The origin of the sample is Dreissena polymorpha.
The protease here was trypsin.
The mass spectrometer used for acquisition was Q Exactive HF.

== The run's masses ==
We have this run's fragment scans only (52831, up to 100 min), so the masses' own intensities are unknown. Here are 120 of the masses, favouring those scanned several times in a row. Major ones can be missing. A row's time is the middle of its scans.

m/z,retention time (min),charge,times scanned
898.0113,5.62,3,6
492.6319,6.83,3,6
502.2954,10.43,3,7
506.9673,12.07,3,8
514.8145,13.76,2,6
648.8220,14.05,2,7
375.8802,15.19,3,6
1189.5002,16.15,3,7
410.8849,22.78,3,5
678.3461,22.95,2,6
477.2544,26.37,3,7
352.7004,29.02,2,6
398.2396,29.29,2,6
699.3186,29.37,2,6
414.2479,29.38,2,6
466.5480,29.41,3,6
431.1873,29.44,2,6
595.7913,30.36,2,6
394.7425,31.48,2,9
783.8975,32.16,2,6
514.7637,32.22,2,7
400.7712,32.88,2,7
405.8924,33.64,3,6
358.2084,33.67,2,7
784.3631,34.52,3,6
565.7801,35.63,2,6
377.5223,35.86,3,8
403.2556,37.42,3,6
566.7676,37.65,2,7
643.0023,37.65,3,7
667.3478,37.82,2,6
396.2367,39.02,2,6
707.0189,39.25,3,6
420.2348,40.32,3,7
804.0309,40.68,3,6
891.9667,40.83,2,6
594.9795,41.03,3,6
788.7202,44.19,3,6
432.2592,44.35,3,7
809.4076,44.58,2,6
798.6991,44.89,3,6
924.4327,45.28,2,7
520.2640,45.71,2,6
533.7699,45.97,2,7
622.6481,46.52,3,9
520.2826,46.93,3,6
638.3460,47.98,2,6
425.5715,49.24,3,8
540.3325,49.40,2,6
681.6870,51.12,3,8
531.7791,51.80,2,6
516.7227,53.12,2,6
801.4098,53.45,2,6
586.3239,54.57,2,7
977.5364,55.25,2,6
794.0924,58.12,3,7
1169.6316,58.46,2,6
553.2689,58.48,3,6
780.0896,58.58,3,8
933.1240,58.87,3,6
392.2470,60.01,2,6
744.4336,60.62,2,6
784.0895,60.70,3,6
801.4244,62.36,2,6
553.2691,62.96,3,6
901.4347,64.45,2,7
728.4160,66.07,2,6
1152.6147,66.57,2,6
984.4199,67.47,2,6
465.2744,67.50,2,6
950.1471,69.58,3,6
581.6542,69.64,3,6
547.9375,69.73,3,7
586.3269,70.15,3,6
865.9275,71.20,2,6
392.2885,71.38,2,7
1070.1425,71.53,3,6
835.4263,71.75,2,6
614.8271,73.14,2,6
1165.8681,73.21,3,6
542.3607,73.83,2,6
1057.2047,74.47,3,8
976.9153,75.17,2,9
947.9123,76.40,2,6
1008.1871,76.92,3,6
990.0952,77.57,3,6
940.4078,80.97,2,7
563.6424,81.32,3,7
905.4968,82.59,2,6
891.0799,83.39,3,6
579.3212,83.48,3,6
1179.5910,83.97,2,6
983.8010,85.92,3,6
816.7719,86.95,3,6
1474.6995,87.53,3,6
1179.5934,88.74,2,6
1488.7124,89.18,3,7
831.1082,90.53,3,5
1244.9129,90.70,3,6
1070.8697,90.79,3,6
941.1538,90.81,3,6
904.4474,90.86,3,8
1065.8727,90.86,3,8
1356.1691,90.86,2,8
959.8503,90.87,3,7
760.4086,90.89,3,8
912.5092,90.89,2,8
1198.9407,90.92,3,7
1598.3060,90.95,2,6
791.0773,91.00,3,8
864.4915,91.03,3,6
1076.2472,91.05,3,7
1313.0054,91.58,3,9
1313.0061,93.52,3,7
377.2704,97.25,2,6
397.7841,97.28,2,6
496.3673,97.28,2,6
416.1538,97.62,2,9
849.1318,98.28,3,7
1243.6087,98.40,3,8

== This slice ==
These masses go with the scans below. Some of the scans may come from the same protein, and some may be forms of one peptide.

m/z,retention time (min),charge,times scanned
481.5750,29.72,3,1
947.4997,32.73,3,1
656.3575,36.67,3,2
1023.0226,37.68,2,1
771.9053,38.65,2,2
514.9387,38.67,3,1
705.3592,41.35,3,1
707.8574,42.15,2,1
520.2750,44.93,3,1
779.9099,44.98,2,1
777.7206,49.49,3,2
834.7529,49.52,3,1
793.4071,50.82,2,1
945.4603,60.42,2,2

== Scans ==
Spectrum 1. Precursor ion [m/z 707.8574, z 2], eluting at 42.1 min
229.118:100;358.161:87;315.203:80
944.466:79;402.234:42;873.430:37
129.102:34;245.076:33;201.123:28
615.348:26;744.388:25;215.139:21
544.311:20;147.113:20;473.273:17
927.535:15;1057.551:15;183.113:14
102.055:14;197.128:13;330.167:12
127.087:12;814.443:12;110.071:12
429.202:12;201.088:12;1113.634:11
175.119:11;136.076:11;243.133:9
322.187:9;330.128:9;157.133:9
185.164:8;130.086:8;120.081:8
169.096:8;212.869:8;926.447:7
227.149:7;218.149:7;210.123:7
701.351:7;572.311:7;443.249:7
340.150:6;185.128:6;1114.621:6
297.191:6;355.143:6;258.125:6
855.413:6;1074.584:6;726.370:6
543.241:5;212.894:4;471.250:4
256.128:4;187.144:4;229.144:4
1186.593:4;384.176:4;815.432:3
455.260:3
Possible identities:
#1 LDEIAEEAAASPAK | very strong
From: Uncharacterized protein (DPMN_130614, A0A9D4HBB2)
What each peak is:
  102.055 E immonium
  129.102 y_1-H2O
  130.086 y_1-NH3
  147.113 y_1
  157.133 internal IA-CO
  169.096 internal PA
  185.128 internal IA
  201.088 internal AE
  201.123 a_2
  215.139 internal EI-CO
  218.149 y_2
  229.118 b_2
  243.133 internal EI
  245.076 internal DE
  256.128 internal ASP
  297.191 y_3-H2O
  315.203 y_3
  330.128 internal AEE
  330.167 a_3
  340.150 b_3-H2O
  358.161 b_3
  402.234 y_4
  455.260 y_5-H2O
  473.273 y_5
  544.311 y_6
  615.348 y_7
  726.370 y_8-H2O
  744.388 y_8
  855.413 y_9-H2O
  873.430 y_9
  944.466 y_10
  1057.551 y_11
  1186.593 y_12

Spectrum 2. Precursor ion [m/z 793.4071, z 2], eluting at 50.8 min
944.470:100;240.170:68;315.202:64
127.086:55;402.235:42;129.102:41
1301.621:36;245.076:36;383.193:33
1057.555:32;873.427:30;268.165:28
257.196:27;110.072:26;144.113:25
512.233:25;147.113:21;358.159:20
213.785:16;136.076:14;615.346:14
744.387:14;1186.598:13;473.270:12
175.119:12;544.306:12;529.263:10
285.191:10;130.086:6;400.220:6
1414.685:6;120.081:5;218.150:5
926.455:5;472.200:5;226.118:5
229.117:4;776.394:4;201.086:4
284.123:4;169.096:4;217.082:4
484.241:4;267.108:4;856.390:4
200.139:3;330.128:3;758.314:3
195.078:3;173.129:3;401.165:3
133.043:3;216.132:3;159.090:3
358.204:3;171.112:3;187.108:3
Relative to scan 1, the neutral mass is about 171.10 Da heavier. Shared peaks include scan 1's y_5, y_6, y_7, y_8, y_9, y_10, y_11 and y_12. Moved by the same mass: that scan's b_2 to 400.220 (b_3 here), b_3 to 529.263 (b_4 here).
Possible identities:
#1 K(carb)LDEIAEEAAASPAK | strong
From: Uncharacterized protein (DPMN_130614, A0A9D4HBB2)
What each peak is:
  129.102 y_1-H2O
  130.086 y_1-NH3
  144.113 a_1
  147.113 y_1
  169.096 internal PA
  200.139 y_2-H2O
  201.086 internal AE
  217.082 internal DE-CO
  218.150 y_2
  229.117 internal LD
  245.076 internal DE
  257.196 a_2
  268.165 b_2-NH3
  285.191 b_2
  315.202 y_3
  330.128 internal AEE
  358.159 internal LDE
  383.193 b_3-NH3
  400.220 b_3
  401.165 internal AEEA
  402.235 y_4
  473.270 y_5
  512.233 b_4-NH3
  529.263 b_4
  544.306 y_6
  615.346 y_7
  744.387 y_8
  873.427 y_9
  926.455 y_10-H2O
  944.470 y_10
  1057.555 y_11
  1186.598 y_12
  1301.621 y_13

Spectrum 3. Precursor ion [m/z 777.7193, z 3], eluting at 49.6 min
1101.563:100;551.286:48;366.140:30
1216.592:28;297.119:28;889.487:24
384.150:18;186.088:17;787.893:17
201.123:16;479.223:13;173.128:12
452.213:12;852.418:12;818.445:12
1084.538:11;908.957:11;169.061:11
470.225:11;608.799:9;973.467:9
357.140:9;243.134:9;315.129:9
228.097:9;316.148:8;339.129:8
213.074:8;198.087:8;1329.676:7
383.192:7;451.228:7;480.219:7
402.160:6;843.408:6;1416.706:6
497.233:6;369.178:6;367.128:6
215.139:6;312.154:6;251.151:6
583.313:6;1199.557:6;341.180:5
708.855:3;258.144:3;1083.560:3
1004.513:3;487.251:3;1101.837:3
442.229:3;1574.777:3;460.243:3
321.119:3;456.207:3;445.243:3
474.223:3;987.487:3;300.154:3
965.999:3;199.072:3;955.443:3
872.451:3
Possible identities:
#1 EGQSLLEGTSIDPDATTRGQQK | very strong
From: Uncharacterized protein (DPMN_130614, A0A9D4HBB2)
What each peak is:
  169.061 b_2-H2O
  173.128 internal SL-CO
  186.088 internal GQ
  201.123 internal SL
  215.139 internal LE-CO
  243.134 internal LE
  258.144 y_2-NH3
  297.119 b_3-H2O
  300.154 internal LEG
  315.129 b_3
  316.148 internal SID
  384.150 b_4-H2O
  402.160 b_4
  445.243 y_8(2+)
  497.233 b_5-H2O
  551.286 y_10(2+)
  608.799 y_11(2+)
  708.855 y_13(2+)
  787.893 y_15(2+)
  818.445 y_7
  843.408 y_16-H2O(2+)
  852.418 y_16(2+)
  872.451 y_8-NH3
  889.487 y_8
  908.957 y_17(2+)
  987.487 y_9-NH3
  1004.513 y_9
  1083.560 y_10-H2O
  1084.538 y_10-NH3
  1101.563 y_10
  1199.557 y_11-NH3
  1216.592 y_11
  1329.676 y_12
  1416.706 y_13
  1574.777 y_15

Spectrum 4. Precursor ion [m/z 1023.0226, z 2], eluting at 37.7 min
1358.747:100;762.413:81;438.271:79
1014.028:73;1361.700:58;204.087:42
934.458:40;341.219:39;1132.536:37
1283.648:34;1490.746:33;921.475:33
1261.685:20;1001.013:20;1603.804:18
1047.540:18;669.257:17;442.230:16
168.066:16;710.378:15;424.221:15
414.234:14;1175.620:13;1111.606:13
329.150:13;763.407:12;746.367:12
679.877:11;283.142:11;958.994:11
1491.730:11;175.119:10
Possible identities:
#1 EGAALLEGEKLGDTRQETK | strong
From: Uncharacterized protein (DPMN_130614, A0A9D4HBB2)
What each peak is:
  329.150 b_4
  414.234 a_5
  424.221 b_5-H2O
  442.230 b_5
  762.413 y_6
  921.475 y_17-NH3(2+)
  934.458 y_8
  1014.028 precursor-H2O(2+)
  1047.540 y_9
  1111.606 b_11
  1175.620 y_10
  1283.648 b_13
  1361.700 y_12
  1490.746 y_13
  1603.804 y_14

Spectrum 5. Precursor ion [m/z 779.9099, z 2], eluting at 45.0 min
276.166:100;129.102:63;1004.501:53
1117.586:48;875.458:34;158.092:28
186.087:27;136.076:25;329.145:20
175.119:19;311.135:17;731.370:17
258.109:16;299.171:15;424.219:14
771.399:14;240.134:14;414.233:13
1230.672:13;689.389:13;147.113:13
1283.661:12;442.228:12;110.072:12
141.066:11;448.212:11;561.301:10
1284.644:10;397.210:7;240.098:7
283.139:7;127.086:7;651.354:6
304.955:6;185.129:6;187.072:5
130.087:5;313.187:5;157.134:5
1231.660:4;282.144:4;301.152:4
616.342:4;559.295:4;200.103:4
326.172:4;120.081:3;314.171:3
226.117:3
Relative to scan 4, this peptide measures about 486.23 Da lighter. The peaks in common include that scan's b_4, b_5 and b_13. Shifted by that mass: that scan's y_9 to 561.301 (y_5 here), y_10 to 689.389 (y_6 here), y_12 to 875.458 (y_8 here), y_13 to 1004.501 (y_9 here), y_14 to 1117.586 (y_10 here).
Possible identities:
#1 EGAALLEGEKLGDTR | very strong
From: Uncharacterized protein (DPMN_130614, A0A9D4HBB2)
What each peak is:
  157.134 internal AL-CO
  158.092 y_1-NH3
  175.119 y_1
  185.129 internal AL
  187.072 b_2
  200.103 internal GAA
  240.098 b_3-H2O
  258.109 b_3
  276.166 y_2
  301.152 a_4
  311.135 b_4-H2O
  313.187 internal GAAL
  329.145 b_4
  414.233 a_5
  424.219 b_5-H2O
  442.228 b_5
  448.212 y_4
  559.295 y_10(2+)
  561.301 y_5
  651.354 y_12(2+)
  689.389 y_6
  771.399 precursor-NH3(2+)
  875.458 y_8
  1004.501 y_9
  1117.586 y_10
  1230.672 y_11
  1283.661 b_13

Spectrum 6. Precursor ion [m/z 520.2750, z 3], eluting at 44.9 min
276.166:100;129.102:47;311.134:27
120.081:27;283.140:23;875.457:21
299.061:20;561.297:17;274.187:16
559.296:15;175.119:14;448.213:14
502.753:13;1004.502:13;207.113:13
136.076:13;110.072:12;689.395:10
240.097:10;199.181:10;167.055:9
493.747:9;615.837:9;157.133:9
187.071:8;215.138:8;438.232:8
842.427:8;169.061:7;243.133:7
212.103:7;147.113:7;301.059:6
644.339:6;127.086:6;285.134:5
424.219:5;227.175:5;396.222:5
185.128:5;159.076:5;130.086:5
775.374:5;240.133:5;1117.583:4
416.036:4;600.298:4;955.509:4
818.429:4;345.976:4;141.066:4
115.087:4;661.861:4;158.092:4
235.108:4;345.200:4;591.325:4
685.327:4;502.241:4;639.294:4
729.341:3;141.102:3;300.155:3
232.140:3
Same neutral mass as scan 5, in a different charge state and at about the same time. Shared peaks include that scan's y_2, y_4, y_5, y_6, y_8, y_9, y_10 and y_10(2+).
Possible identities:
#1 EGAALLEGEKLGDTR | very strong
From: Uncharacterized protein (DPMN_130614, A0A9D4HBB2)
What each peak is:
  157.133 internal AL-CO
  158.092 y_1-NH3
  159.076 a_2
  169.061 b_2-H2O
  175.119 y_1
  185.128 internal AL
  187.071 b_2
  199.181 internal LL-CO
  215.138 internal LE-CO
  227.175 internal LL
  240.097 b_3-H2O
  243.133 internal LE
  276.166 y_2
  300.155 internal LEG
  311.134 b_4-H2O
  345.200 y_6(2+)
  424.219 b_5-H2O
  438.232 y_8(2+)
  448.213 y_4
  493.747 y_9-H2O(2+)
  502.753 y_9(2+)
  559.296 y_10(2+)
  561.297 y_5
  615.837 y_11(2+)
  689.395 y_6
  818.429 y_7
  875.457 y_8
  1004.502 y_9
  1117.583 y_10

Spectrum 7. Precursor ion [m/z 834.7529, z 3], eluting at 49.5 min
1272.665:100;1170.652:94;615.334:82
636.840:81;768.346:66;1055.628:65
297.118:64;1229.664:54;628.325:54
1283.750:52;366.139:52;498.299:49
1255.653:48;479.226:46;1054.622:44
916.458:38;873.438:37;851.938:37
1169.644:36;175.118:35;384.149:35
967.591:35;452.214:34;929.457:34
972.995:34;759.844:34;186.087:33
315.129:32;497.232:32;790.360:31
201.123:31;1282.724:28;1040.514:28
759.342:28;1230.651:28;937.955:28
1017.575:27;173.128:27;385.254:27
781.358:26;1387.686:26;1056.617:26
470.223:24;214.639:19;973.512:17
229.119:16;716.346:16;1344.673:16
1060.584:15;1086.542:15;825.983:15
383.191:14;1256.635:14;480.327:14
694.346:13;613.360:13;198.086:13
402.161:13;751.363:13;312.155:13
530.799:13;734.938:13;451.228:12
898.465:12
Possible identities:
#1 EGQSLLEGTSIDPDATTRGQQK(carb)K | very weak
From: Uncharacterized protein (DPMN_130614, A0A9D4HBB2), if the peptide is right
What each peak is:
  297.118 b_3-H2O
  315.129 b_3
  384.149 b_4-H2O
  402.161 b_4
  497.232 b_5-H2O
  530.799 y_9(2+)
  628.325 b_6
  636.840 y_11(2+)
  694.346 y_12(2+)
  873.438 y_16(2+)
  929.457 y_17-NH3(2+)
  937.955 y_17(2+)
  1060.584 y_9
  1255.653 y_11-NH3
  1272.665 y_11
  1387.686 y_12

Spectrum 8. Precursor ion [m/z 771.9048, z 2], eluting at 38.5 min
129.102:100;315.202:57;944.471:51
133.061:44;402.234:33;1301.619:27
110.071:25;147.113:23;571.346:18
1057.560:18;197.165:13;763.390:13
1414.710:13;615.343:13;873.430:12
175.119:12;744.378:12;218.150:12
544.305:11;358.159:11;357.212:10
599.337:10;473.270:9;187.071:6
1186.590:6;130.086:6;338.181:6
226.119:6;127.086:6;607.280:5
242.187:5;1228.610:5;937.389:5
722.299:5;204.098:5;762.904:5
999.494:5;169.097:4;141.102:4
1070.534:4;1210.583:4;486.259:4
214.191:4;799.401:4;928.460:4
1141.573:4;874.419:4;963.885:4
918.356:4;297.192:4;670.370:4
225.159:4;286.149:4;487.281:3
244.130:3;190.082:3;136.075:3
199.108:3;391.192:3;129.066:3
Against scan 2, this peptide measures about 43.00 Da lighter. Recurring here: that scan's y_6, y_7, y_8, y_9, y_10, y_11, y_12 and y_13. Moved by the same mass: scan 2's b_2 to 242.187, b_3 to 357.212, b_4 to 486.259.
Possible identities:
#1 KLDEIAEEAAASPAK | very strong
From: Uncharacterized protein (DPMN_130614, A0A9D4HBB2)
What each peak is:
  129.102 y_1-H2O
  130.086 y_1-NH3
  141.102 internal PA-CO
  147.113 y_1
  169.097 internal PA
  214.191 a_2
  218.150 y_2
  225.159 b_2-NH3
  242.187 b_2
  297.192 y_3-H2O
  315.202 y_3
  357.212 b_3
  358.159 internal LDE
  402.234 y_4
  473.270 y_5
  486.259 b_4
  544.305 y_6
  571.346 a_5
  599.337 b_5
  615.343 y_7
  670.370 b_6
  744.378 y_8
  762.904 precursor-H2O(2+)
  763.390 precursor-NH3(2+)
  873.430 y_9
  928.460 b_8
  944.471 y_10
  999.494 b_9
  1057.560 y_11
  1070.534 b_10
  1141.573 b_11
  1186.590 y_12
  1210.583 b_12-H2O
  1228.610 b_12
  1301.619 y_13
  1414.710 y_14

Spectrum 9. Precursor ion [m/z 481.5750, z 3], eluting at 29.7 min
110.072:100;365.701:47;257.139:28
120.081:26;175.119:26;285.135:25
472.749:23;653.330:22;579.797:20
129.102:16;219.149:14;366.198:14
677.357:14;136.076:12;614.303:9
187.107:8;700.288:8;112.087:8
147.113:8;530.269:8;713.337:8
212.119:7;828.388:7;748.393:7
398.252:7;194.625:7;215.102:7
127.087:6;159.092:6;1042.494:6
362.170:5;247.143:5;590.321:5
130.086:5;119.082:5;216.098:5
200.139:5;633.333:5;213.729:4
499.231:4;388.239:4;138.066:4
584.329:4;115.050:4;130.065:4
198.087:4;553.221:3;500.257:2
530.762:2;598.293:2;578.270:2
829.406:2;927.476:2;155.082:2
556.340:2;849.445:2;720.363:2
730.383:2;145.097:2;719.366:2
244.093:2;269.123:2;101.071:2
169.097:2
Possible identities:
#1 HFVDVDVNEGRR | very strong
From: Uncharacterized protein (DPMN_130614, A0A9D4HBB2)
What each peak is:
  110.072 H immonium
  112.087 R-NH3 immonium
  120.081 F immonium
  175.119 y_1
  187.107 internal VD-CO
  194.625 y_3(2+)
  215.102 internal VD
  216.098 internal NE-CO
  219.149 internal FV-CO
  244.093 internal NE
  247.143 internal FV
  257.139 a_2
  285.135 b_2
  362.170 internal FVD
  365.701 y_6(2+)
  366.198 b_3-H2O
  388.239 y_3
  472.749 y_8(2+)
  499.231 b_4
  500.257 y_4-NH3
  530.269 y_9(2+)
  579.797 y_10(2+)
  598.293 b_5
  614.303 y_5-NH3
  653.330 y_11(2+)
  713.337 b_6
  828.388 y_7-NH3
  927.476 y_8-NH3
  1042.494 y_9-NH3

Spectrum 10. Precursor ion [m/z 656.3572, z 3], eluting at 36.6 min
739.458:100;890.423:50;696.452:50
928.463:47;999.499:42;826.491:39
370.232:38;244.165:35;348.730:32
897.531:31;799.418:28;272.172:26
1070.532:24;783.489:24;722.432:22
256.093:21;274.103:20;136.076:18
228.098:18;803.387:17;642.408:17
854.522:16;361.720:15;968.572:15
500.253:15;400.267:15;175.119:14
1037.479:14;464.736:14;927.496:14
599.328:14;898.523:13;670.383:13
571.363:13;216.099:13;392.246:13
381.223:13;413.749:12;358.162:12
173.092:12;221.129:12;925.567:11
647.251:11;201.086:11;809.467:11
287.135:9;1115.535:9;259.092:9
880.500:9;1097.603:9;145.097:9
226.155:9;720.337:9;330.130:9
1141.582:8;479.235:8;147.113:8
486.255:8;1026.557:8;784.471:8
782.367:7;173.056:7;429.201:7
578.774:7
Relative to scan 8, this peptide measures about 424.25 Da heavier. Recurring here: that scan's b_4, b_6, b_8, b_9, b_10 and b_11. Moved by the same mass: that scan's y_1 to 571.363 (y_4 here), y_2 to 642.408 (y_5 here), y_3 to 739.458 (y_6 here), y_4 to 826.491 (y_7 here), y_5 to 897.531 (y_8 here).
Possible identities:
#1 KLDEIAEEAAASPAK(carb)KPR | strong
From: Uncharacterized protein (DPMN_130614, A0A9D4HBB2)
What each peak is:
  173.092 internal AE-CO
  175.119 y_1
  201.086 internal AE
  226.155 internal KP
  259.092 internal EE
  272.172 y_2
  330.130 internal AEE
  358.162 internal LDE
  361.720 y_6-NH3(2+)
  370.232 y_6(2+)
  400.267 y_3
  413.749 y_7(2+)
  429.201 internal DEIA
  464.736 b_8(2+)
  486.255 b_4
  500.253 b_9(2+)
  571.363 y_4
  642.408 y_5
  670.383 b_6
  722.432 y_6-NH3
  739.458 y_6
  799.418 b_7
  809.467 y_7-NH3
  826.491 y_7
  880.500 y_8-NH3
  897.531 y_8
  928.463 b_8
  968.572 y_9
  999.499 b_9
  1070.532 b_10
  1141.582 b_11

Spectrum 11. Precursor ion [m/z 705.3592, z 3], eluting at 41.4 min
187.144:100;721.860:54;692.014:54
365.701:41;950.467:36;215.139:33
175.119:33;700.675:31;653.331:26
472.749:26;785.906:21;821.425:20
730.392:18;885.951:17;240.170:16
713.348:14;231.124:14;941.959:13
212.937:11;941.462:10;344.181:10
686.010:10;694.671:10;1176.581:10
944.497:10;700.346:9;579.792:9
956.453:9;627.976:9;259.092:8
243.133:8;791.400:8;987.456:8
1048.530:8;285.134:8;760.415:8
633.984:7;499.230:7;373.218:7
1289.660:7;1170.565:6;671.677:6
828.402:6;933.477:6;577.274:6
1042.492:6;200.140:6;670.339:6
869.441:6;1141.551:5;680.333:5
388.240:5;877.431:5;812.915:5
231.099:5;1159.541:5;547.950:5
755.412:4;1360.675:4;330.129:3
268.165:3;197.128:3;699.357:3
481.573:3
Compared with scan 9, the neutral mass is about 671.35 Da heavier. Recurring here: that scan's y_1, y_3, y_6(2+), y_8(2+), y_10(2+) and y_11(2+). Moved by the same mass: scan 9's b_4 to 1170.565 (b_10 here).
Possible identities:
#1 TLEEAKHFVDVDVNEGRR | very strong
From: Uncharacterized protein (DPMN_130614, A0A9D4HBB2)
What each peak is:
  175.119 y_1
  187.144 a_2
  197.128 b_2-H2O
  200.140 internal AK
  215.139 b_2
  231.099 internal EE-CO
  243.133 internal LE
  259.092 internal EE
  285.134 internal HF
  330.129 internal EEA
  344.181 b_3
  365.701 y_6(2+)
  388.240 y_3
  472.749 y_8(2+)
  499.230 internal HFVD
  577.274 b_10-NH3(2+)
  579.792 y_10(2+)
  633.984 y_16(3+)
  653.331 y_11(2+)
  671.677 y_17(3+)
  699.357 precursor-H2O(3+)
  713.348 y_12-NH3(2+)
  721.860 y_12(2+)
  730.392 y_6
  785.906 y_13(2+)
  791.400 b_7-H2O
  812.915 y_14-NH3(2+)
  821.425 y_14(2+)
  828.402 y_7-NH3
  877.431 y_15-NH3(2+)
  885.951 y_15(2+)
  941.462 y_16-H2O(2+)
  941.959 y_16-NH3(2+)
  944.497 y_8
  950.467 y_16(2+)
  1042.492 y_9-NH3
  1141.551 y_10-NH3
  1170.565 b_10

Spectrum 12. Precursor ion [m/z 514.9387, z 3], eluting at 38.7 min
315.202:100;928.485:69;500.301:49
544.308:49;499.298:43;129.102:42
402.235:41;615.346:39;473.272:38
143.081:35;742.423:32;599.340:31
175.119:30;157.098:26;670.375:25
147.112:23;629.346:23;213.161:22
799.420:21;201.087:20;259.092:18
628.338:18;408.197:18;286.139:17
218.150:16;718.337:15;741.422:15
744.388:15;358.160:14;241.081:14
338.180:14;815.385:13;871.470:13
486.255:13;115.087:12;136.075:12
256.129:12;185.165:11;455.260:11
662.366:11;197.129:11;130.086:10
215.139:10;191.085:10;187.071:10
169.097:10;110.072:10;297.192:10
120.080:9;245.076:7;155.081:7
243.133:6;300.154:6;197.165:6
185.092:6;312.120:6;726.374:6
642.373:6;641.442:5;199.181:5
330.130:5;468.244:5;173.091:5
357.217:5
The same neutral mass as scan 8, in a different charge state and at about the same time. Recurring here: that scan's y_1, y_2, y_3, y_4, y_5, y_6, y_7 and y_8.
Possible identities:
#1 KLDEIAEEAAASPAK | very strong
From: Uncharacterized protein (DPMN_130614, A0A9D4HBB2)
What each peak is:
  129.102 y_1-H2O
  130.086 y_1-NH3
  147.112 y_1
  218.150 y_2
  256.129 internal ASP
  297.192 y_3-H2O
  312.120 internal AEE-H2O
  315.202 y_3
  330.130 internal AEE
  357.217 b_3
  358.160 internal LDE
  402.235 y_4
  455.260 y_5-H2O
  468.244 b_4-H2O
  473.272 y_5
  486.255 b_4
  544.308 y_6
  599.340 b_5
  615.346 y_7
  670.375 b_6
  726.374 y_8-H2O
  744.388 y_8
  799.420 b_7

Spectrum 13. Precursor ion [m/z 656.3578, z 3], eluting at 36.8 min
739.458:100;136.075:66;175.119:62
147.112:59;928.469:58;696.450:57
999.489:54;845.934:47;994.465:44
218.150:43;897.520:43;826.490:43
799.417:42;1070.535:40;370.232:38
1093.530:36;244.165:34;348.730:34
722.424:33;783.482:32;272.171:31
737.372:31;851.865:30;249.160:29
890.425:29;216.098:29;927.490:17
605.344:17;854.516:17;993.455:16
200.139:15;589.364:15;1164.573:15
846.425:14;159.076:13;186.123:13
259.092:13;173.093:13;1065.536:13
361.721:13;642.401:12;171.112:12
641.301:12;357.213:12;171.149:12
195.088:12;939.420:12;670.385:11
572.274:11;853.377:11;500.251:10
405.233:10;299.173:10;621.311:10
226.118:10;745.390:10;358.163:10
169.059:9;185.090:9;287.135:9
Same precursor as scan 10 and at about the same time. The peaks in common include scan 10's b_10, y_1, y_2, y_5, y_6, y_6(2+), y_7 and y_8.
Possible identities:
#1 KLDEIAEEAAASPAK(carb)KPR | weak
#2 KLDEIAEEAAASPAKK(carb)PR | very weak
From: Uncharacterized protein (DPMN_130614, A0A9D4HBB2)
What each peak is, taking the likeliest candidate:
  175.119 y_1
  272.171 y_2
  357.213 b_3
  358.163 internal LDE
  361.721 y_6-NH3(2+)
  370.232 y_6(2+)
  405.233 y_7-NH3(2+)
  500.251 b_9(2+)
  642.401 y_5
  670.385 b_6
  722.424 y_6-NH3
  739.458 y_6
  799.417 b_7
  826.490 y_7
  897.520 y_8
  928.469 b_8
  999.489 b_9
  1070.535 b_10

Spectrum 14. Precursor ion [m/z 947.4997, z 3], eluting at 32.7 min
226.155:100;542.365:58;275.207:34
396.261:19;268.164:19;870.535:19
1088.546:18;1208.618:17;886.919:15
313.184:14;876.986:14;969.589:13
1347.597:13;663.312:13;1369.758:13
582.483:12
Possible identities:
#1 (ac)-ASPKPEIAHDGPTQEGDVVAEKPAVKK | weak
From: Uncharacterized protein (DPMN_130614, A0A9D4HBB2), if the peptide is right
What each peak is:
  226.155 internal PK
  268.164 internal PAV
  275.207 y_2
  396.261 internal KPAV
  542.365 y_5
  663.312 internal PEIAHD
  870.535 y_8
  876.986 y_17(2+)
  886.919 b_17(2+)
  1088.546 b_10
  1369.758 y_13

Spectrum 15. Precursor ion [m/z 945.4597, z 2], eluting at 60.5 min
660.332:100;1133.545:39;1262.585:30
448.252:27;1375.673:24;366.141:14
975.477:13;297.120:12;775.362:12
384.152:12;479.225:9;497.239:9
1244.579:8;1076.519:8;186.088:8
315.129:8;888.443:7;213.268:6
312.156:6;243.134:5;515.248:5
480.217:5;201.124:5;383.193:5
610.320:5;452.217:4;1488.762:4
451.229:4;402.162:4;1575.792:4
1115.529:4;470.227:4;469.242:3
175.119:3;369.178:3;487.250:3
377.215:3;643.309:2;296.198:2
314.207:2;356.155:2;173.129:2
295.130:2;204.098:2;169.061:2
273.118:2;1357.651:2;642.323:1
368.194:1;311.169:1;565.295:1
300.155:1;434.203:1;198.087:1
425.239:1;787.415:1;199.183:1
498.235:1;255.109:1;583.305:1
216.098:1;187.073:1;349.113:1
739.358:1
Relative to scan 3, this peptide measures about 441.23 Da lighter. Recurring here: that scan's b_3 and b_4. Shifted by that mass: scan 3's y_7 to 377.215 (y_3 here), y_8 to 448.252 (y_4 here), y_10 to 660.332 (y_6 here), y_11 to 775.362 (y_7 here), y_12 to 888.443 (y_8 here).
Possible identities:
#1 EGQSLLEGTSIDPDATTR | very strong
From: Uncharacterized protein (DPMN_130614, A0A9D4HBB2)
What each peak is:
  169.061 b_2-H2O
  173.129 internal SL-CO
  175.119 y_1
  186.088 internal GQ
  187.073 b_2
  198.087 internal QS-H2O
  201.124 internal SL
  216.098 internal QS
  243.134 internal LE
  255.109 internal GQS-H2O
  273.118 internal GQS
  296.198 internal SLL-H2O
  297.120 b_3-H2O
  300.155 internal LEG
  314.207 internal SLL
  315.129 b_3
  377.215 y_3
  384.152 b_4-H2O
  402.162 b_4
  448.252 y_4
  487.250 a_5
  497.239 b_5-H2O
  515.248 b_5
  610.320 b_6-H2O
  642.323 y_6-H2O
  643.309 y_6-NH3
  660.332 y_6
  739.358 b_7-H2O
  775.362 y_7
  888.443 y_8
  975.477 y_9
  1076.519 y_10
  1115.529 y_11-H2O
  1133.545 y_11
  1244.579 y_12-H2O
  1262.585 y_12
  1357.651 y_13-H2O
  1375.673 y_13
  1488.762 y_14
  1575.792 y_15

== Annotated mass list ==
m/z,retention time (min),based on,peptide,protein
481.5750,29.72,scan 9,HFVDVDVNEGRR,Uncharacterized protein (A0A9D4HBB2)
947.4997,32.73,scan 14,(ac)-ASPKPEIAHDGPTQEGDVVAEKPAVKK (uncertain),"Uncharacterized protein (A0A9D4HBB2), if the peptide is right"
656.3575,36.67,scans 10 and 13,KLDEIAEEAAASPAK(carb)KPR,Uncharacterized protein (A0A9D4HBB2)
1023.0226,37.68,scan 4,EGAALLEGEKLGDTRQETK,Uncharacterized protein (A0A9D4HBB2)
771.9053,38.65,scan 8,KLDEIAEEAAASPAK,Uncharacterized protein (A0A9D4HBB2)
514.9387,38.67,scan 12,KLDEIAEEAAASPAK,Uncharacterized protein (A0A9D4HBB2)
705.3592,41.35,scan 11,TLEEAKHFVDVDVNEGRR,Uncharacterized protein (A0A9D4HBB2)
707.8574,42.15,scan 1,LDEIAEEAAASPAK,Uncharacterized protein (A0A9D4HBB2)
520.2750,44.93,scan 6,EGAALLEGEKLGDTR,Uncharacterized protein (A0A9D4HBB2)
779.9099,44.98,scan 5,EGAALLEGEKLGDTR,Uncharacterized protein (A0A9D4HBB2)
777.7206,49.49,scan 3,EGQSLLEGTSIDPDATTRGQQK,Uncharacterized protein (A0A9D4HBB2)
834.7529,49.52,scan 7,EGQSLLEGTSIDPDATTRGQQK(carb)K (only a guess),"Uncharacterized protein (A0A9D4HBB2), if the peptide is right"
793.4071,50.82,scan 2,K(carb)LDEIAEEAAASPAK,Uncharacterized protein (A0A9D4HBB2)
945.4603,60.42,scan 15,EGQSLLEGTSIDPDATTR,Uncharacterized protein (A0A9D4HBB2)

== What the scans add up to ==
- Scans 1, 2, 3, 4, 5, 6, 8, 9, 10, 11, 12, 13 and 15: 9 peptides of Uncharacterized protein (DPMN_130614, A0A9D4HBB2). These scans cover residues 38-77, 90-108 and 125-142 of its 208 residues. Scans 7 and 14 may belong here too.